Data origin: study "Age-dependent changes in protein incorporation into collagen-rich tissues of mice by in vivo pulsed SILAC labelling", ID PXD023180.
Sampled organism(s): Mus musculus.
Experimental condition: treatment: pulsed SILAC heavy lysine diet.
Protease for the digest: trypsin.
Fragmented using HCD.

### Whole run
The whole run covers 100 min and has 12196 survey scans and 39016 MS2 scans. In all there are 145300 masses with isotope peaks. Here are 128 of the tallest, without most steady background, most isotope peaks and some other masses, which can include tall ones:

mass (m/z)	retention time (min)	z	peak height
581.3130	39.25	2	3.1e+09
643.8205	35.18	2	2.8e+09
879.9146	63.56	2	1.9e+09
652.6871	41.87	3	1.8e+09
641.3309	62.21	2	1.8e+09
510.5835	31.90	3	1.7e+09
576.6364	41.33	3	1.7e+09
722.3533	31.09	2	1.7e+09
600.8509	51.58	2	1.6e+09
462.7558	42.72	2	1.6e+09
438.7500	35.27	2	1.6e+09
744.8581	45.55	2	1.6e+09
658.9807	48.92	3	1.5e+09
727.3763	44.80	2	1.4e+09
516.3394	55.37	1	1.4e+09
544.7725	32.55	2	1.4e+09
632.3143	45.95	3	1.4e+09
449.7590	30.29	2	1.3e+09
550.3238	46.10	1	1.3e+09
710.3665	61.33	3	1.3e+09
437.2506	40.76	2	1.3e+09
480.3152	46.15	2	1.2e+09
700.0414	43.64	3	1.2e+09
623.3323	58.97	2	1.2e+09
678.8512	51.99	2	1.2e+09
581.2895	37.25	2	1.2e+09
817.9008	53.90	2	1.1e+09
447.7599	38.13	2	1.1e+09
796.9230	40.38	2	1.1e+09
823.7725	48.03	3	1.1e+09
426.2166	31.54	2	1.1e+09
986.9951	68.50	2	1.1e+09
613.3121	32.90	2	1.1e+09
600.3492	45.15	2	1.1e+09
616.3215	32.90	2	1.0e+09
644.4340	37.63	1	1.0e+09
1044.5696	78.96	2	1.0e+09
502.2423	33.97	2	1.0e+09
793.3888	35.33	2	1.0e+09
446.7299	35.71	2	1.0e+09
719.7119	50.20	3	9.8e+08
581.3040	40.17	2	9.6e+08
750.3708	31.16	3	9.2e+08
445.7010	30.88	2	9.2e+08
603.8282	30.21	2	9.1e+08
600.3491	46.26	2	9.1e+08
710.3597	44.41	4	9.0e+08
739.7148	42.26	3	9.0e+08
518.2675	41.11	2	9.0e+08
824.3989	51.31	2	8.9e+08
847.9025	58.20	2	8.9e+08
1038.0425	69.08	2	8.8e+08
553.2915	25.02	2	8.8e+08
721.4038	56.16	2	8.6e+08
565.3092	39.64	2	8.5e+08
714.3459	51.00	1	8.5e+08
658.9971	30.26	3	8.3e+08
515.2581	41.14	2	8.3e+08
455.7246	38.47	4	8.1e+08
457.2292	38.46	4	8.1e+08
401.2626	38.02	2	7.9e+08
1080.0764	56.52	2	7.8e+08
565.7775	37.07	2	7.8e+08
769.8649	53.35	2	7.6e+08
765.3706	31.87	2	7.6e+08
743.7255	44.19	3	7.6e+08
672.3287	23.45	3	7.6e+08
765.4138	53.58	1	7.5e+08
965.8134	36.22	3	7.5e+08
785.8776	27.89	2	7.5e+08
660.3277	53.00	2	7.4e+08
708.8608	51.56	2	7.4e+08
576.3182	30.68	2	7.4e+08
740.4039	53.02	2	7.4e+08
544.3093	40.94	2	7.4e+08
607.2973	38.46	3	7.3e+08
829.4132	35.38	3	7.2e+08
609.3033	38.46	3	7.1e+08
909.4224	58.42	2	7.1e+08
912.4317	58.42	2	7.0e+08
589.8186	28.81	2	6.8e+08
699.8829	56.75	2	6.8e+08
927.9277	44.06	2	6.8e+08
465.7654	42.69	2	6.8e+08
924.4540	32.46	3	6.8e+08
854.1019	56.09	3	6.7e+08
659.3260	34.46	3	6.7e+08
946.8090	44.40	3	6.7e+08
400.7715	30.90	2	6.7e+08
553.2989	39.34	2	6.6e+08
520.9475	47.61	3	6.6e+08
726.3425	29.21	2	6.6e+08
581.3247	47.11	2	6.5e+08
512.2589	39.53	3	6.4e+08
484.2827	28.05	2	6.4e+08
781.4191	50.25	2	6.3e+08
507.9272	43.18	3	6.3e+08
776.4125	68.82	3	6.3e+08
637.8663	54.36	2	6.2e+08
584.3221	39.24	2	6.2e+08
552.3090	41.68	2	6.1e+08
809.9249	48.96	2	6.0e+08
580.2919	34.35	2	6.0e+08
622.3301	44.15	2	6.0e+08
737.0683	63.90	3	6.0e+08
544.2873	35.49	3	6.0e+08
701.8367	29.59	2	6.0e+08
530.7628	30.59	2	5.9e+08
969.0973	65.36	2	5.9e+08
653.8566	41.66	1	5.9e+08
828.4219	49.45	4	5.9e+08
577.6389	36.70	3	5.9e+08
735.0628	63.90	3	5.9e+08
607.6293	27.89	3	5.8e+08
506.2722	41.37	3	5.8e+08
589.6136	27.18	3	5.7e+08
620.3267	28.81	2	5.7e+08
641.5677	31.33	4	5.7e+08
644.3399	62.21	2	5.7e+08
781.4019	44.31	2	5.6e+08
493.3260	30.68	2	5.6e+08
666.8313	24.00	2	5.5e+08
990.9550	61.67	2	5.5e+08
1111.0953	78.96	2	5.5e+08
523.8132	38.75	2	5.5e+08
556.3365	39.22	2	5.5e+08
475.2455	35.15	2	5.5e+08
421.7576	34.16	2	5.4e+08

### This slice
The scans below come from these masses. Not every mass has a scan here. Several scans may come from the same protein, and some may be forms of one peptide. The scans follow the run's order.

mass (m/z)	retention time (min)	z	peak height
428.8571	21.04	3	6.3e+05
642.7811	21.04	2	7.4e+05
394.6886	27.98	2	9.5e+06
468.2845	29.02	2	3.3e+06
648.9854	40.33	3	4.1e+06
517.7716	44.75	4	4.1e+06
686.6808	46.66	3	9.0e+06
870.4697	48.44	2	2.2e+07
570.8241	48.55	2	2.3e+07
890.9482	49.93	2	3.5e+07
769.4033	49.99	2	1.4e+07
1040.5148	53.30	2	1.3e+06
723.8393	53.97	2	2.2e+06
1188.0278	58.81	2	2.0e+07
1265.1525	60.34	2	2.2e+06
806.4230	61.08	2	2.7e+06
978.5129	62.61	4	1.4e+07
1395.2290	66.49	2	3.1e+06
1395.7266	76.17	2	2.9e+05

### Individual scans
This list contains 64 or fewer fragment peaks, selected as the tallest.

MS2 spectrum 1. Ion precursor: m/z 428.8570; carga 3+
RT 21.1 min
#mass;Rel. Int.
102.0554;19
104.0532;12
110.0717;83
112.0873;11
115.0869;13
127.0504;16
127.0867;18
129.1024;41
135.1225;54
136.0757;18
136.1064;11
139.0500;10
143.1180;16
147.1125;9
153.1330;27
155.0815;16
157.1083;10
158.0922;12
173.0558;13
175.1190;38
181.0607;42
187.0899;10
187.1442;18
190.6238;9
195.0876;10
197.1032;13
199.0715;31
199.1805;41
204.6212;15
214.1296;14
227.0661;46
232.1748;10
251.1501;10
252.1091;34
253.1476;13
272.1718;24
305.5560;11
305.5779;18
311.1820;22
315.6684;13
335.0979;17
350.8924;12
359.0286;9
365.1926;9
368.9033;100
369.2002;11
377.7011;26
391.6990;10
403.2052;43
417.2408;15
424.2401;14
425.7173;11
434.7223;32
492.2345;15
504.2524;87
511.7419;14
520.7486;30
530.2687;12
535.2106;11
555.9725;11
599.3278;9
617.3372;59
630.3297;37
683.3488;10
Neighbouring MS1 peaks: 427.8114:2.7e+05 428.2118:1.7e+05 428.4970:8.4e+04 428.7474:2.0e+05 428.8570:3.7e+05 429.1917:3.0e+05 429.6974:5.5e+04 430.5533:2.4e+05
Proposed peptide: EDGDGGHLTGNGR
Match confidence: 99%
Alternatives: none close
Peak identities:
mz,ion
102.0554,a1
110.0717,H immonium
112.0873,R-NH3 immonium
157.1083,y1-H2O
158.0922,y1-NH3
175.1190,y1
214.1296,y2-H2O
227.0661,b2-H2O
252.1091,GGH internal
365.1926,GGHL internal
377.7011,y7++
403.2052,y4
425.7173,y9-H2O++
434.7223,y9++
492.2345,y10++
504.2524,y5
511.7419,y11-H2O++
520.7486,y11++
599.3278,y6-H2O
617.3372,y6

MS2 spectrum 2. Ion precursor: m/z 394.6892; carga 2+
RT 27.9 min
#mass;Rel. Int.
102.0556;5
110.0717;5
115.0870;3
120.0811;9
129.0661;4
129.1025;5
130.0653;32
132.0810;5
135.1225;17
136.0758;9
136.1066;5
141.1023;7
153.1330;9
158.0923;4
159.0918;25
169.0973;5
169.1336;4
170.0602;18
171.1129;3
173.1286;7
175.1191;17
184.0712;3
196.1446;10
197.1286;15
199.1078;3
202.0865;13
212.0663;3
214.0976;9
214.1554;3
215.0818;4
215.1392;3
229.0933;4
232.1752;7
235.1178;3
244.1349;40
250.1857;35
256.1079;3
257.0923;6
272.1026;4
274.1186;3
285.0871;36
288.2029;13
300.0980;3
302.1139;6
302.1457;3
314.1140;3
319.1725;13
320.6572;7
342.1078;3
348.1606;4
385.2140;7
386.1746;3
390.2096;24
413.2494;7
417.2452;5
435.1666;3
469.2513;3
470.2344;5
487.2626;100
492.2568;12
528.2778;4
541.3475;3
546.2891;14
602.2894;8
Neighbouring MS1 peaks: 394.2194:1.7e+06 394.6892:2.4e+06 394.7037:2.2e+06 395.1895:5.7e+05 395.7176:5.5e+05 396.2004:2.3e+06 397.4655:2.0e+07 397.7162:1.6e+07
Proposed peptide: WDPASGR
Match confidence: 99%
Alternatives: none close
Peak identities:
mz,ion
158.0923,y1-NH3
159.0918,W immonium
175.1191,y1
244.1349,y5++
274.1186,a2
302.1139,b2
302.1457,y3-NH3
319.1725,y3
386.1746,precursor-NH3++
390.2096,y4
469.2513,y5-H2O
470.2344,y5-NH3
487.2626,y5
602.2894,y6

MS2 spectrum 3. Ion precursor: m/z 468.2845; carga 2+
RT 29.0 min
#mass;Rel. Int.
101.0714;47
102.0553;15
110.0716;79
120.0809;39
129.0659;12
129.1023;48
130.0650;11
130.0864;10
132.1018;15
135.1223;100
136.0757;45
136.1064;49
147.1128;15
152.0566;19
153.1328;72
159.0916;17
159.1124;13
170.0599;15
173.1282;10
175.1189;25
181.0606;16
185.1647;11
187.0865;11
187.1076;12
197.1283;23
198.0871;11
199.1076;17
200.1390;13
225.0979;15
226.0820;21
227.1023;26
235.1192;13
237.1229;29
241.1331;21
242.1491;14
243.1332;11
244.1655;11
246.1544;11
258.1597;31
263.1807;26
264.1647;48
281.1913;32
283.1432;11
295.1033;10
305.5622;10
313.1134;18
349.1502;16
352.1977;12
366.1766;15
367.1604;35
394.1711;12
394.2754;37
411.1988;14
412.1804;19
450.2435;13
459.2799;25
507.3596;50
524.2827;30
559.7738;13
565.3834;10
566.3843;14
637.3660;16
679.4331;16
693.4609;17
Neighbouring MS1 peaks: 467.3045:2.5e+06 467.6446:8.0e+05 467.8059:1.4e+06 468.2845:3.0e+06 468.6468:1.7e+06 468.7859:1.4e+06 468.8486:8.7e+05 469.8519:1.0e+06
Proposed peptide: QNSVLLQK(+6.02)
Match confidence: 99%
Alternatives: none close
Peak identities:
mz,ion
101.0714,a1
135.1223,y1-H2O
136.1064,y1-NH3
153.1328,y1
225.0979,b2-H2O
226.0820,b2-NH3
263.1807,y2-H2O
264.1647,y2-NH3
281.1913,y2
313.1134,b3-NH3
394.2754,y3
411.1988,b4-H2O
412.1804,b4-NH3
459.2799,precursor-H2O++
507.3596,y4
524.2827,b5-H2O
637.3660,b6-H2O
693.4609,y6

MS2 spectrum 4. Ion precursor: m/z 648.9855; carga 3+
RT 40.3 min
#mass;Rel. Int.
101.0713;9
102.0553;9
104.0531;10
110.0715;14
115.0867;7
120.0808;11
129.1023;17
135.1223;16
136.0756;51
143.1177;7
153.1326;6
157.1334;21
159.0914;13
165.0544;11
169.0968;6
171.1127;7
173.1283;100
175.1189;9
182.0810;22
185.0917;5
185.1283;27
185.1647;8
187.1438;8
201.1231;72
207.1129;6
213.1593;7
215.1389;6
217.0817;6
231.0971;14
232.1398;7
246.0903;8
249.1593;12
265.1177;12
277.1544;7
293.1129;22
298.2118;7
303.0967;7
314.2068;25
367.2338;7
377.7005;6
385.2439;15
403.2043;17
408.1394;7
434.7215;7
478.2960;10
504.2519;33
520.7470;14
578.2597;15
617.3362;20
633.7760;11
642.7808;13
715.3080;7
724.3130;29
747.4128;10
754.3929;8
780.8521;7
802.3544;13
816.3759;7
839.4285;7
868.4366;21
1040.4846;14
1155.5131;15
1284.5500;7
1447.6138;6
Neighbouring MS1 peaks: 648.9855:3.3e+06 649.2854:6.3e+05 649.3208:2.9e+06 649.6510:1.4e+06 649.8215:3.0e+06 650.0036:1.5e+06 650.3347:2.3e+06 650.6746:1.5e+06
Against scan 1, the neutral mass is about 660.39 Da heavier. Shared peaks include scan 1's y1, y4, y5, y6, y7++, y9++ and y11++.
Proposed peptide: TVIAIYEDGDGGHLTGNGR
Match confidence: 99%
Alternatives: none close
Peak identities:
mz,ion
102.0553,E immonium
110.0715,H immonium
136.0756,Y immonium
157.1334,IA-CO internal
173.1283,a2
175.1189,y1
185.1283,IA internal
185.1647,VI-CO internal
187.1438,LT-CO internal
201.1231,b2
213.1593,VI internal
215.1389,LT internal
232.1398,y2
249.1593,IY-CO internal
265.1177,YE-CO internal
277.1544,IY internal
293.1129,YE internal
298.2118,IAI internal
314.2068,b3
367.2338,b4-H2O
377.7005,y7++
385.2439,b4
403.2043,y4
408.1394,YED internal
434.7215,y9++
504.2519,y5
520.7470,y11++
578.2597,y12++
617.3362,y6
633.7760,y13-H2O++
642.7808,y13++
715.3080,y14-H2O++
724.3130,y14++
754.3929,y7
780.8521,y15++
816.3759,y16++
868.4366,y9
1040.4846,y11
1155.5131,y12
1284.5500,y13
1447.6138,y14

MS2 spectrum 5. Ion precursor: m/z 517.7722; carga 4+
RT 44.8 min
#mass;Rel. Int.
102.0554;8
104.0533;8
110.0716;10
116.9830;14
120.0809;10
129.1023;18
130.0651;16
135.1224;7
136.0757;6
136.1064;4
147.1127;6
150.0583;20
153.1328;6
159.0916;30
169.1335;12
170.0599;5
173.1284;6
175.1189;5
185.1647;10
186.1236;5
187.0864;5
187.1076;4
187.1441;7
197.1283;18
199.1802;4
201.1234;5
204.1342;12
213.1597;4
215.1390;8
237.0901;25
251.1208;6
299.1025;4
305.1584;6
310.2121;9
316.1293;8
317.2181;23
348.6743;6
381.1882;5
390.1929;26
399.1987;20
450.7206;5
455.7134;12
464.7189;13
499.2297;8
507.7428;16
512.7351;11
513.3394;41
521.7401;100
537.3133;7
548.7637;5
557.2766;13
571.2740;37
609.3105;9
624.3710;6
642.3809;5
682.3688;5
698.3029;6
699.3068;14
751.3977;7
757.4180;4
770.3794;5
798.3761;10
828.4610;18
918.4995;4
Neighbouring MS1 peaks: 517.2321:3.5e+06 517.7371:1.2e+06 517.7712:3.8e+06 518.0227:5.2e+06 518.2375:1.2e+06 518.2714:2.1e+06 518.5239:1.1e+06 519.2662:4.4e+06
Proposed peptide: RDVTHSTMNVVWEPVLGK
Match confidence: 99%
Alternatives: none close
Peak identities:
mz,ion
102.0554,E immonium
104.0533,M immonium
110.0716,H immonium
129.1023,y1-H2O
147.1127,y1
159.0916,W immonium
169.1335,PV-CO internal
173.1284,VT-CO internal
185.1647,VL-CO internal
186.1236,y2-H2O
187.1076,y2-NH3
197.1283,PV internal
201.1234,VT internal
204.1342,y2
213.1597,VL internal
305.1584,b5++
310.2121,PVL internal
316.1293,WE internal
317.2181,y3
348.6743,b6++
381.1882,b10+++
390.1929,b7-H2O++
399.1987,b7++
455.7134,b8-H2O++
464.7189,b8++
512.7351,b9-H2O++
513.3394,y5
521.7401,b9++
571.2740,b10++
609.3105,b5
624.3710,y6-H2O
642.3809,y6
828.4610,y7

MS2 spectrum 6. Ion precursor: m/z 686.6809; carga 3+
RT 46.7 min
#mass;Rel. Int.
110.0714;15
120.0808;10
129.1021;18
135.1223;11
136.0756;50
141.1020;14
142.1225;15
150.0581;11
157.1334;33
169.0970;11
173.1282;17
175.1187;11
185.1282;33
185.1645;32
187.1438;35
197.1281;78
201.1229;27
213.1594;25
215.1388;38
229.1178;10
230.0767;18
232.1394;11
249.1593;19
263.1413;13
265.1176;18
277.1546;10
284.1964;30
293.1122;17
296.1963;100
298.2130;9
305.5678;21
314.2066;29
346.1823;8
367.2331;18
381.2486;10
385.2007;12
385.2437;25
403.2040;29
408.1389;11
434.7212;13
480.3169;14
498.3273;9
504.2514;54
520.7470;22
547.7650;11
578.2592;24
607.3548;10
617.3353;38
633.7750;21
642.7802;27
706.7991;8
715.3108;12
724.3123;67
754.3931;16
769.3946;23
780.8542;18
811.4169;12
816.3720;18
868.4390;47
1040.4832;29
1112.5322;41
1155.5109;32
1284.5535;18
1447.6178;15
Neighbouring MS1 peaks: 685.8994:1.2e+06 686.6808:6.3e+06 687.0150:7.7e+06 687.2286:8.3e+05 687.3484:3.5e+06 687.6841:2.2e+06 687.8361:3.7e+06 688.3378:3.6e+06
Relative to scan 4, the neutral mass is about 113.09 Da heavier. Shared peaks include scan 4's y12, y12++, y13, y13++, y14, y14++, y15++ and y16++. Shifted by that mass: scan 4's b2 to 314.2066 (b3 here), b4 to 498.3273 (b5 here).
Proposed peptide: ITVIAIYEDGDGGHLTGNGR
Match confidence: 99%
Alternatives: none close
Peak identities:
mz,ion
110.0714,H immonium
136.0756,Y immonium
157.1334,IA-CO internal
173.1282,TV-CO internal
175.1187,y1
185.1282,IA internal
185.1645,VI-CO internal
187.1438,a2
197.1281,b2-H2O
201.1229,TV internal
213.1594,VI internal
215.1388,b2
230.0767,GDG internal
232.1394,y2
249.1593,IY-CO internal
265.1176,YE-CO internal
277.1546,IY internal
284.1964,VIA internal
293.1122,YE internal
296.1963,b3-H2O
298.2130,IAI internal
314.2066,b3
346.1823,y3
385.2437,TVIA internal
403.2040,y4
408.1389,YED internal
434.7212,y9++
480.3169,b5-H2O
498.3273,b5
504.2514,y5
520.7470,y11++
578.2592,y12++
617.3353,y6
633.7750,y13-H2O++
642.7802,y13++
715.3108,y14-H2O++
724.3123,y14++
754.3931,y7
780.8542,y15++
811.4169,y8
816.3720,y16++
868.4390,y9
1040.4832,y11
1155.5109,y12
1284.5535,y13
1447.6178,y14

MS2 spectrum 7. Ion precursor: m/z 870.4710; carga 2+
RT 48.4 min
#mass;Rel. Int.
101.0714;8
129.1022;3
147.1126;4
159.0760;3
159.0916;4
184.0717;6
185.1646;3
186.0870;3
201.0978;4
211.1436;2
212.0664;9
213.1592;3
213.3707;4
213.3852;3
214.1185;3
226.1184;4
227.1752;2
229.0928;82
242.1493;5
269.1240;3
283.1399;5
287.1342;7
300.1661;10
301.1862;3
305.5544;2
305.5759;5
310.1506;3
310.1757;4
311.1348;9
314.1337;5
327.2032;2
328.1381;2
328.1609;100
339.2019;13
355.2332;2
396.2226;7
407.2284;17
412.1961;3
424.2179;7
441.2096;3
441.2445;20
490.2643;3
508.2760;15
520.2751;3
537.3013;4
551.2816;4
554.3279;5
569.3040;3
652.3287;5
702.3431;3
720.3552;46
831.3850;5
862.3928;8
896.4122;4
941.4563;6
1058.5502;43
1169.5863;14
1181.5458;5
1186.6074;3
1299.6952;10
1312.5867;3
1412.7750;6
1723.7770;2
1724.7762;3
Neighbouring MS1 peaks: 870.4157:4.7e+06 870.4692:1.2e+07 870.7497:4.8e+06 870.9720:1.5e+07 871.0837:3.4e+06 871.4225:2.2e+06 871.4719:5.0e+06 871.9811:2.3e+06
Proposed peptide: NNVILQPLQPDTPYK
Match confidence: 99%
Alternatives: none close
Peak identities:
mz,ion
101.0714,Q immonium
129.1022,y1-H2O
147.1126,y1
185.1646,VI-CO internal
201.0978,a2
211.1436,PL internal
212.0664,b2-NH3
213.1592,VI internal
214.1185,NV internal
226.1184,QP internal
227.1752,IL internal
229.0928,b2
242.1493,LQ internal
300.1661,a3
310.1506,b3-H2O
310.1757,y2
311.1348,b3-NH3
314.1337,PDT internal
327.2032,NVI internal
328.1609,b3
339.2019,LQP internal
355.2332,ILQ internal
407.2284,y3
424.2179,b4-NH3
441.2445,b4
490.2643,y4-H2O
508.2760,y4
537.3013,b5-NH3
551.2816,PLQPD internal
554.3279,b5
652.3287,PLQPDT internal
702.3431,y6-H2O
720.3552,y6
831.3850,y7-NH3
1058.5502,y9
1169.5863,y10-NH3
1186.6074,y10
1299.6952,y11
1412.7750,y12

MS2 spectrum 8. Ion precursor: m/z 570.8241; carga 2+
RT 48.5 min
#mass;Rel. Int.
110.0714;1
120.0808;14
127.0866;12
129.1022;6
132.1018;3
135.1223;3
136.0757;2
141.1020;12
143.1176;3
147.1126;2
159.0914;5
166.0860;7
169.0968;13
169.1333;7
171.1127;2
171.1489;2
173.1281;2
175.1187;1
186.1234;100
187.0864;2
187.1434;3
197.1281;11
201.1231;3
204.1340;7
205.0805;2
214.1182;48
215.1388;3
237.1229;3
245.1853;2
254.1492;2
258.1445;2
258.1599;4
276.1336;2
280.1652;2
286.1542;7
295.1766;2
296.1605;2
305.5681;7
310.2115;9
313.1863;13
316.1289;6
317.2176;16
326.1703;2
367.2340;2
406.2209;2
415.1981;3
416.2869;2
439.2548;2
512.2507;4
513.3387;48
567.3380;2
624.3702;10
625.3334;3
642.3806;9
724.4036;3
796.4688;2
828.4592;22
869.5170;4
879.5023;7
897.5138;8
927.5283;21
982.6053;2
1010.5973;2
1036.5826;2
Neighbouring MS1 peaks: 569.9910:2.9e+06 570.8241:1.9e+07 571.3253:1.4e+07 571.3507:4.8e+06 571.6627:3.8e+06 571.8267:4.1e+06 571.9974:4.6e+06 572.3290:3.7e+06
Against scan 5, the neutral mass is about 927.43 Da lighter. The peaks in common include that scan's y1, y2, y3, y5, y6 and y7.
Proposed peptide: NVVWEPVLGK
Match confidence: 99%
Alternatives: none close
Peak identities:
mz,ion
129.1022,y1-H2O
143.1176,LG-CO internal
147.1126,y1
159.0914,W immonium
169.1333,PV-CO internal
171.1127,LG internal
186.1234,a2
197.1281,PV internal
204.1340,y2
214.1182,b2
258.1599,VW-CO internal
286.1542,VW internal
295.1766,b3-H2O
296.1605,b3-NH3
310.2115,PVL internal
313.1863,b3
316.1289,WE internal
317.2176,y3
326.1703,EPV internal
367.2340,PVLG internal
406.2209,y7-NH3++
415.1981,VWE internal
416.2869,y4
439.2548,EPVL internal
512.2507,VWEP internal
513.3387,y5
624.3702,y6-H2O
642.3806,y6
828.4592,y7
927.5283,y8

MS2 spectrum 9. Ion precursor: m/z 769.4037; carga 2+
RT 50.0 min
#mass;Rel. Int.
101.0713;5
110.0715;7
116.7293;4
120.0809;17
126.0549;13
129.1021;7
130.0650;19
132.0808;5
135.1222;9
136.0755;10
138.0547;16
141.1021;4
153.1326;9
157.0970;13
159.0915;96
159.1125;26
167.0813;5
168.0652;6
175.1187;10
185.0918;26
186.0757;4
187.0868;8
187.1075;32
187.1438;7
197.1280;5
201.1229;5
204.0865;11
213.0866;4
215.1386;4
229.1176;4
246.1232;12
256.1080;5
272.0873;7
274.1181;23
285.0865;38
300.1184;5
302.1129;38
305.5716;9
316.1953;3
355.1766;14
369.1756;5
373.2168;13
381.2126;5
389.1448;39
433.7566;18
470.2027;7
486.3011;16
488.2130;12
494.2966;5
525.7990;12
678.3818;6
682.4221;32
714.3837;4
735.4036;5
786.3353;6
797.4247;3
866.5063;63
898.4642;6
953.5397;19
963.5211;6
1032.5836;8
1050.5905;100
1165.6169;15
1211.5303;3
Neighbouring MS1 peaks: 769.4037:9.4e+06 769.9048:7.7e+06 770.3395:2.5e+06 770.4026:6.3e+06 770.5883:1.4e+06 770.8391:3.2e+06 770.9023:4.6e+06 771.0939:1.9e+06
Proposed peptide: VSWDPSPSPVLGYK(+6.02)
Match confidence: 99%
Alternatives: none close
Peak identities:
mz,ion
135.1222,y1-H2O
136.0755,Y immonium
153.1326,y1
157.0970,PS-CO internal
159.0915,W immonium
159.1125,a2
167.0813,PS-H2O internal
185.0918,PS internal
187.1075,b2
197.1280,PV internal
213.0866,DP internal
246.1232,SW-CO internal
256.1080,SW-H2O internal
274.1181,SW internal
300.1184,DPS internal
302.1129,WD internal
316.1953,y2
355.1766,b3-H2O
369.1756,PSPS internal
373.2168,y3
381.2126,PSPV internal
389.1448,SWD internal
433.7566,y8++
470.2027,b4-H2O
486.3011,y4
488.2130,b4
494.2966,PSPVL internal
525.7990,y10++
682.4221,y6
866.5063,y8
953.5397,y9
1032.5836,y10-H2O
1050.5905,y10
1165.6169,y11

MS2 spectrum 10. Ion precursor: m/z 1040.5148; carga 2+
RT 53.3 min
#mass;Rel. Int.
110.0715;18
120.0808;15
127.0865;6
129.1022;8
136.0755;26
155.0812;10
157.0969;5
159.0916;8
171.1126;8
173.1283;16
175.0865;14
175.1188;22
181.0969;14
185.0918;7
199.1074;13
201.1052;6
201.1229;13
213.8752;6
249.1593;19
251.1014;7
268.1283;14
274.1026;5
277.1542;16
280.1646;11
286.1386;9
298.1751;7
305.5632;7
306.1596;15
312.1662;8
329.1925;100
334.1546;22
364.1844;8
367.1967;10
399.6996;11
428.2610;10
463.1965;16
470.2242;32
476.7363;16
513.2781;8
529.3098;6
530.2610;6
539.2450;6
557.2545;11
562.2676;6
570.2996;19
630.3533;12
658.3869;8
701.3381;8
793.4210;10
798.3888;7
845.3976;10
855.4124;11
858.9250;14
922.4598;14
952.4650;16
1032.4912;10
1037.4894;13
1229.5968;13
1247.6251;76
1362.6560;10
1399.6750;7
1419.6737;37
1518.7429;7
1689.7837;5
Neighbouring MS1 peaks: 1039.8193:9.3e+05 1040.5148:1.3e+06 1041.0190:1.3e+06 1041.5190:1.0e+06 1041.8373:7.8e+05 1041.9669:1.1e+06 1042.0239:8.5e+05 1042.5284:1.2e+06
Proposed peptide: IYSPTVGDPIDEYTTVPGR
Match confidence: 99%
Alternatives: none close
Peak identities:
mz,ion
127.0865,PG-CO internal
129.1022,VG-CO internal
136.0755,Y immonium
155.0812,PG internal
157.0969,VG internal
171.1126,PT-CO internal
173.1283,TV-CO internal
175.1188,y1
181.0969,PT-H2O internal
185.0918,SP internal
199.1074,PT internal
201.1229,TV internal
249.1593,a2
251.1014,YS internal
268.1283,SPT-H2O internal
277.1542,b2
280.1646,PTV-H2O internal
286.1386,SPT internal
298.1751,PTV internal
312.1662,y3-NH3
329.1925,y3
364.1844,b3
428.2610,y4
470.2242,PTVGD internal
529.3098,y5
630.3533,y6
701.3381,y13-H2O++
793.4210,y7
858.9250,y16++
922.4598,y8
1037.4894,y9
1247.6251,y11
1362.6560,y12
1419.6737,y13
1518.7429,y14

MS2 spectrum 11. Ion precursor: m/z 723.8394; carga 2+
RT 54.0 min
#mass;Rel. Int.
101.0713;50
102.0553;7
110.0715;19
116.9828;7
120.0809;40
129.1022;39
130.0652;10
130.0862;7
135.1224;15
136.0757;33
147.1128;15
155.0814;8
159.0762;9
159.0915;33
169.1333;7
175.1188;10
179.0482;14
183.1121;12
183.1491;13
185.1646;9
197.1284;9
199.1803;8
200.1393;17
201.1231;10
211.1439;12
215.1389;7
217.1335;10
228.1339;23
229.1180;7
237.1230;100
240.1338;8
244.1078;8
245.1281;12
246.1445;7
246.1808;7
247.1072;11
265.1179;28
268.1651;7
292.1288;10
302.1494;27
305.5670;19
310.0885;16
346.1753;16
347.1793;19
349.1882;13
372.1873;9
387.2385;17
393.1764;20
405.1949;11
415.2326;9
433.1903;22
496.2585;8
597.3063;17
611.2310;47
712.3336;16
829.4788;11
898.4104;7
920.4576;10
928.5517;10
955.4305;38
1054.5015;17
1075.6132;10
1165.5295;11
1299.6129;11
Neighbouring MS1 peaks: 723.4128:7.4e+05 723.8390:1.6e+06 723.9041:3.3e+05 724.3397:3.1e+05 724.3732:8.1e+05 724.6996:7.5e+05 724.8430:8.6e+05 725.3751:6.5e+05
Proposed peptide: TYQVGWDTFCVK
Match confidence: 99%
Alternatives: none close
Peak identities:
mz,ion
101.0713,Q immonium
120.0809,F immonium
129.1022,y1-H2O
130.0862,y1-NH3
136.0757,Y immonium
147.1128,y1
159.0915,W immonium
237.1230,a2
246.1808,y2
247.1072,b2-H2O
265.1179,b2
349.1882,y3
393.1764,b3
496.2585,y4
597.3063,y5
712.3336,y6
898.4104,y7
955.4305,y8
1054.5015,y9
1165.5295,y10-NH3

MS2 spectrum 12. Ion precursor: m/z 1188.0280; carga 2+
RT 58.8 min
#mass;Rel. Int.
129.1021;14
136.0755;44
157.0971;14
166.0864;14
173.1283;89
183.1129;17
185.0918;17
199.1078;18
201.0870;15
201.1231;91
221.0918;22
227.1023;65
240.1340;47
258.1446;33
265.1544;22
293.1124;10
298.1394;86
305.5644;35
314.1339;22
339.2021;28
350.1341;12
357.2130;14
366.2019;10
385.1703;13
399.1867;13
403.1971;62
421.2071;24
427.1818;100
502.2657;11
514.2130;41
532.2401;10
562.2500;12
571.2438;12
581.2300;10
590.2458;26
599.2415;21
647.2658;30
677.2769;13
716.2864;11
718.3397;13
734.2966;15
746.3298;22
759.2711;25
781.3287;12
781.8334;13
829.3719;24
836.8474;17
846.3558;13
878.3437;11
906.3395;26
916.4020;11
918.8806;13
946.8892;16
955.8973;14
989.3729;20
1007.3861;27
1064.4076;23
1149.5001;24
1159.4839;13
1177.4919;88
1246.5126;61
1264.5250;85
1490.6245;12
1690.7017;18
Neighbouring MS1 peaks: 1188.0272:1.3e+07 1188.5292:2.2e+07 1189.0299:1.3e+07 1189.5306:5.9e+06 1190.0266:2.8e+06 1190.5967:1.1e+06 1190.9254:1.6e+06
Proposed peptide: GSETSHC(+57.02)FTGLSPEAEYGVTVF
Match confidence: 99%
Alternatives: none close
Peak identities:
mz,ion
136.0755,Y immonium
166.0864,y1
240.1340,GLS-H2O internal
258.1446,GLS internal
265.1544,y2
298.1394,PEA internal
314.1339,SPE internal
350.1341,EYG internal
357.2130,GVTV internal
366.2019,y3
385.1703,SPEA internal
421.2071,YGVT internal
427.1818,PEAE internal
571.2438,a6
581.2300,b6-H2O
590.2458,PEAEY internal
599.2415,b6
647.2658,PEAEYG internal
759.2711,b7
781.3287,b15++
781.8334,b15++ isotope
836.8474,b16-H2O++
878.3437,a8
906.3395,b8
946.8892,b18-H2O++
955.8973,b18++
989.3729,b9-H2O
1007.3861,b9
1064.4076,b10
1149.5001,a11
1159.4839,b11-H2O
1177.4919,b11
1246.5126,b12-H2O
1264.5250,b12
1490.6245,b14
1690.7017,b16

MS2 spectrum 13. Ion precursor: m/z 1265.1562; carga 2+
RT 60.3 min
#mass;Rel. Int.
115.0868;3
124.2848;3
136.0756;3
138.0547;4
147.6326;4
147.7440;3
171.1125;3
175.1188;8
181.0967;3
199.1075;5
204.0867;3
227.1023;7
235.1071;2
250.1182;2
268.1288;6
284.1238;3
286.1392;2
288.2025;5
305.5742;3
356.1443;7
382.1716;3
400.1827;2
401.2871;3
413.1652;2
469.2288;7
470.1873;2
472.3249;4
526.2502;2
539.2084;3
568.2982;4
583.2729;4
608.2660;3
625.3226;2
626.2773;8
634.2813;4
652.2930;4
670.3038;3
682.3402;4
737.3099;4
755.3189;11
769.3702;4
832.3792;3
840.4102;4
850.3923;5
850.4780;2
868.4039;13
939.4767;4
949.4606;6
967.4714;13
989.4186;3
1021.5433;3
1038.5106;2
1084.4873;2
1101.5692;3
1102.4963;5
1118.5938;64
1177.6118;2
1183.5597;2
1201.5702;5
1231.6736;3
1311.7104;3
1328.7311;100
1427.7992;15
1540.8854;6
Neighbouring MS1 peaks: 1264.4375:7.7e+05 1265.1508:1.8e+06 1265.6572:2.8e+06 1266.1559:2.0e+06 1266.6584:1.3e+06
Proposed peptide: YAPTSGGPEELVPIPGNTNYAILR
Match confidence: 99%
Alternatives: none close
Peak identities:
mz,ion
136.0756,Y immonium
171.1125,PT-CO internal
175.1188,y1
181.0967,PT-H2O internal
199.1075,PT internal
227.1023,PE internal
235.1071,b2
268.1288,PTS-H2O internal
284.1238,GPE internal
286.1392,PTS internal
288.2025,y2
356.1443,PEE internal
400.1827,PTSGG internal
401.2871,y3
413.1652,GPEE internal
469.2288,PEEL internal
472.3249,y4
568.2982,PEELV internal
634.2813,b7
850.4780,y7
989.4186,b10
1021.5433,y9
1084.4873,b11-H2O
1101.5692,y10-NH3
1102.4963,b11
1118.5938,y10
1183.5597,b12-H2O
1201.5702,b12
1231.6736,y11
1311.7104,y12-NH3
1328.7311,y12
1427.7992,y13
1540.8854,y14

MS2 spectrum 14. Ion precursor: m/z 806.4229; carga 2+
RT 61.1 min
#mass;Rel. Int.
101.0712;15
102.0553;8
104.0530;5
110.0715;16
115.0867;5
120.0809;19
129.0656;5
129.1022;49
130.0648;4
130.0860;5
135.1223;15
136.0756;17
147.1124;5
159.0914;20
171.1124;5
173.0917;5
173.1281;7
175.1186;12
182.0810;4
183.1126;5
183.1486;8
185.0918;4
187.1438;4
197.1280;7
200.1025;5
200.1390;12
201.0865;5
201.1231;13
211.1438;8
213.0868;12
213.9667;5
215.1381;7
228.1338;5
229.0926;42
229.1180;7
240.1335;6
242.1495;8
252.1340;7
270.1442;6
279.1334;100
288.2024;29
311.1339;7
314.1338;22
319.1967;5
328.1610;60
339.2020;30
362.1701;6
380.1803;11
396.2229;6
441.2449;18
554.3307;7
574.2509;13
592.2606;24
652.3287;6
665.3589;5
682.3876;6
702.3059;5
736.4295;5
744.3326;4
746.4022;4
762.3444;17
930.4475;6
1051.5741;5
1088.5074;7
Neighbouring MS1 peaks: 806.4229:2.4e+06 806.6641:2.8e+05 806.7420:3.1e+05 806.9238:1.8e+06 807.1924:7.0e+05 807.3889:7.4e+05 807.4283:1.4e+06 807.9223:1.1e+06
Relative to scan 7, the neutral mass is about 128.10 Da lighter. Recurring here: scan 7's b2, b3, b4 and b5. Moved by the same mass: that scan's y2 to 182.0810 (y1 here), y3 to 279.1334 (y2 here), y4 to 380.1803 (y3 here), y6 to 592.2606 (y5 here), y9 to 930.4475 (y8 here).
Proposed peptide: NNVILQPLQPDTPY
Match confidence: 99%
Alternatives: none close
Peak identities:
mz,ion
101.0712,Q immonium
136.0756,Y immonium
182.0810,y1
183.1486,PL-CO internal
185.0918,PD-CO internal
211.1438,PL internal
213.0868,PD internal
229.0926,b2
242.1495,LQ internal
279.1334,y2
311.1339,b3-NH3
314.1338,PDT internal
328.1610,b3
339.2020,LQP internal
362.1701,y3-H2O
380.1803,y3
441.2449,b4
554.3307,b5
574.2509,y5-H2O
592.2606,y5
652.3287,PLQPDT internal
665.3589,b6-NH3
682.3876,b6
702.3059,y6-H2O
930.4475,y8

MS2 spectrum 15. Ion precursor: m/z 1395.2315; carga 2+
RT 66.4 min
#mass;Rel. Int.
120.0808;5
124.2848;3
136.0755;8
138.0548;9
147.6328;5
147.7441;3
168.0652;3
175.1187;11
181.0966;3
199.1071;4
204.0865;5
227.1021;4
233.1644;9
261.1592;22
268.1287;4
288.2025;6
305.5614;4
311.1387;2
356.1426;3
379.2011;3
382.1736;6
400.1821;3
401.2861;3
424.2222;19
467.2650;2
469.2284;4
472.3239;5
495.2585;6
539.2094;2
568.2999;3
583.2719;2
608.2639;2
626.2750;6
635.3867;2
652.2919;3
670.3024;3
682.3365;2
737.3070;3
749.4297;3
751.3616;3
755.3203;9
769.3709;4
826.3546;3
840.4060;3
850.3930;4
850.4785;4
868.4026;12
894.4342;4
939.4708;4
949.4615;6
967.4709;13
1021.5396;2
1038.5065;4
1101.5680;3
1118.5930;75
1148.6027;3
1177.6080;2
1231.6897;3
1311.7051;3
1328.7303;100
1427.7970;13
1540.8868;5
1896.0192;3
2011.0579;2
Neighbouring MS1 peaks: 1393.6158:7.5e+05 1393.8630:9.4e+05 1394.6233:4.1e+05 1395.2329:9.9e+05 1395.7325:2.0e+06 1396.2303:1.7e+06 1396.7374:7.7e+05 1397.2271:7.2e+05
Relative to scan 13, this peptide measures about 260.15 Da heavier. The peaks in common include that scan's y3, y4, y7, y9, y10, y12, y13 and y14. Moved by the same mass: scan 13's b2 to 495.2585 (b4 here), b7 to 894.4342 (b9 here).
Proposed peptide: LFYAPTSGGPEELVPIPGNTNYAILR
Match confidence: 99%
Alternatives: none close
Peak identities:
mz,ion
120.0808,F immonium
136.0755,Y immonium
175.1187,y1
181.0966,PT-H2O internal
199.1071,PT internal
227.1021,PE internal
233.1644,a2
261.1592,b2
288.2025,y2
311.1387,FY internal
356.1426,PEE internal
382.1736,FYA internal
400.1821,PTSGG internal
401.2861,y3
424.2222,b3
467.2650,a4
469.2284,PEEL internal
472.3239,y4
495.2585,b4
568.2999,PEELV internal
635.3867,y5
749.4297,y6
850.4785,y7
894.4342,b9
1021.5396,y9
1101.5680,y10-NH3
1118.5930,y10
1311.7051,y12-NH3
1328.7303,y12
1427.7970,y13
1540.8868,y14
1896.0192,y17

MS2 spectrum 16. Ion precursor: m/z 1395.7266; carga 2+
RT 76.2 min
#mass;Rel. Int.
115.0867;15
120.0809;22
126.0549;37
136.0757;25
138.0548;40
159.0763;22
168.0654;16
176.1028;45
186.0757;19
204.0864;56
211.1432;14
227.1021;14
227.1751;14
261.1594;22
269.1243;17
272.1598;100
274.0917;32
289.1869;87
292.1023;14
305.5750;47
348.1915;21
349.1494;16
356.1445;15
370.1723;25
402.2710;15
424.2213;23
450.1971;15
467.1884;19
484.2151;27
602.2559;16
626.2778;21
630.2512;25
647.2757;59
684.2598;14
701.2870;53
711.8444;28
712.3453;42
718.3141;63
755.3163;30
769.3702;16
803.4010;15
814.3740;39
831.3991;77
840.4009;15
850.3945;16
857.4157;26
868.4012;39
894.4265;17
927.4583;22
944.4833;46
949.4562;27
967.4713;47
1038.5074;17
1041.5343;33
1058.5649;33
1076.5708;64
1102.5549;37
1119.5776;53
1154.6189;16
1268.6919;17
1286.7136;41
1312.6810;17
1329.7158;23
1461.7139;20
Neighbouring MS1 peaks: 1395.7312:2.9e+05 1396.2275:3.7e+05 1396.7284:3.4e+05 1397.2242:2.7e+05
Proposed peptide: LFYAPTSGGPEELVPIPGNTNYAILR(+0.98)
Match confidence: 40%
Alternatives: another sequence or form 60%
Peak identities:
mz,ion
120.0809,F immonium
136.0757,Y immonium
159.0763,y1-NH3
176.1028,y1
261.1594,b2
269.1243,PGN internal
272.1598,y2-NH3
289.1869,y2
348.1915,YAI internal
349.1494,NYA internal
356.1445,PEE internal
370.1723,PGNT internal
402.2710,y3
424.2213,b3
450.1971,TNYA internal
484.2151,PGNTN internal
647.2757,PGNTNY internal
894.4265,b9
1102.5549,y10-NH3
1119.5776,y10
1312.6810,y12-NH3
1329.7158,y12
1461.7139,b14

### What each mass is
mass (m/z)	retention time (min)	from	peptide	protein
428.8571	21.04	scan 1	EDGDGGHLTGNGR	Col12a1
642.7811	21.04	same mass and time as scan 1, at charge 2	EDGDGGHLTGNGR	Col12a1
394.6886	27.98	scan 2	WDPASGR	Col12a1
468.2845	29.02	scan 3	QNSVLLQK(+6.02)	Col12a1
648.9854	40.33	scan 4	TVIAIYEDGDGGHLTGNGR	Col12a1
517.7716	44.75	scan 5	RDVTHSTMNVVWEPVLGK	Col12a1
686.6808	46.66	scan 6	ITVIAIYEDGDGGHLTGNGR	Col12a1
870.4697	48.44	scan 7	NNVILQPLQPDTPYK	Col12a1
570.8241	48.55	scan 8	NVVWEPVLGK	Col12a1
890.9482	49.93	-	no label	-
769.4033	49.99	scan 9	VSWDPSPSPVLGYK(+6.02)	Col12a1
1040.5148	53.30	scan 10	IYSPTVGDPIDEYTTVPGR	Col12a1
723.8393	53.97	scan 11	TYQVGWDTFCVK	Col12a1
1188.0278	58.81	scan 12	GSETSHC(+57.02)FTGLSPEAEYGVTVF	Col12a1
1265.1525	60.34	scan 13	YAPTSGGPEELVPIPGNTNYAILR	Col12a1
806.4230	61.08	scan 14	NNVILQPLQPDTPY	Col12a1
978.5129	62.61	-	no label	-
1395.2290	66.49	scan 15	LFYAPTSGGPEELVPIPGNTNYAILR	Col12a1
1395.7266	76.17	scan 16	LFYAPTSGGPEELVPIPGNTNYAILR(+0.98) (only a guess)	Col12a1, if the peptide is right

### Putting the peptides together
- Scans 1, 2, 3, 4, 5, 6, 7, 8, 9, 10, 11, 12, 13, 14 and 15: 15 peptides of Collagen alpha-1(XII) chain (Col12a1, Q60847). These scans cover residues 1575-1592, 1775-1781, 1807-1814, 1878-1903, 2060-2078, 2080-2114, 2136-2149, 2214-2225 and 2254-2275 of its 3120 residues. Scan 16 may belong here too.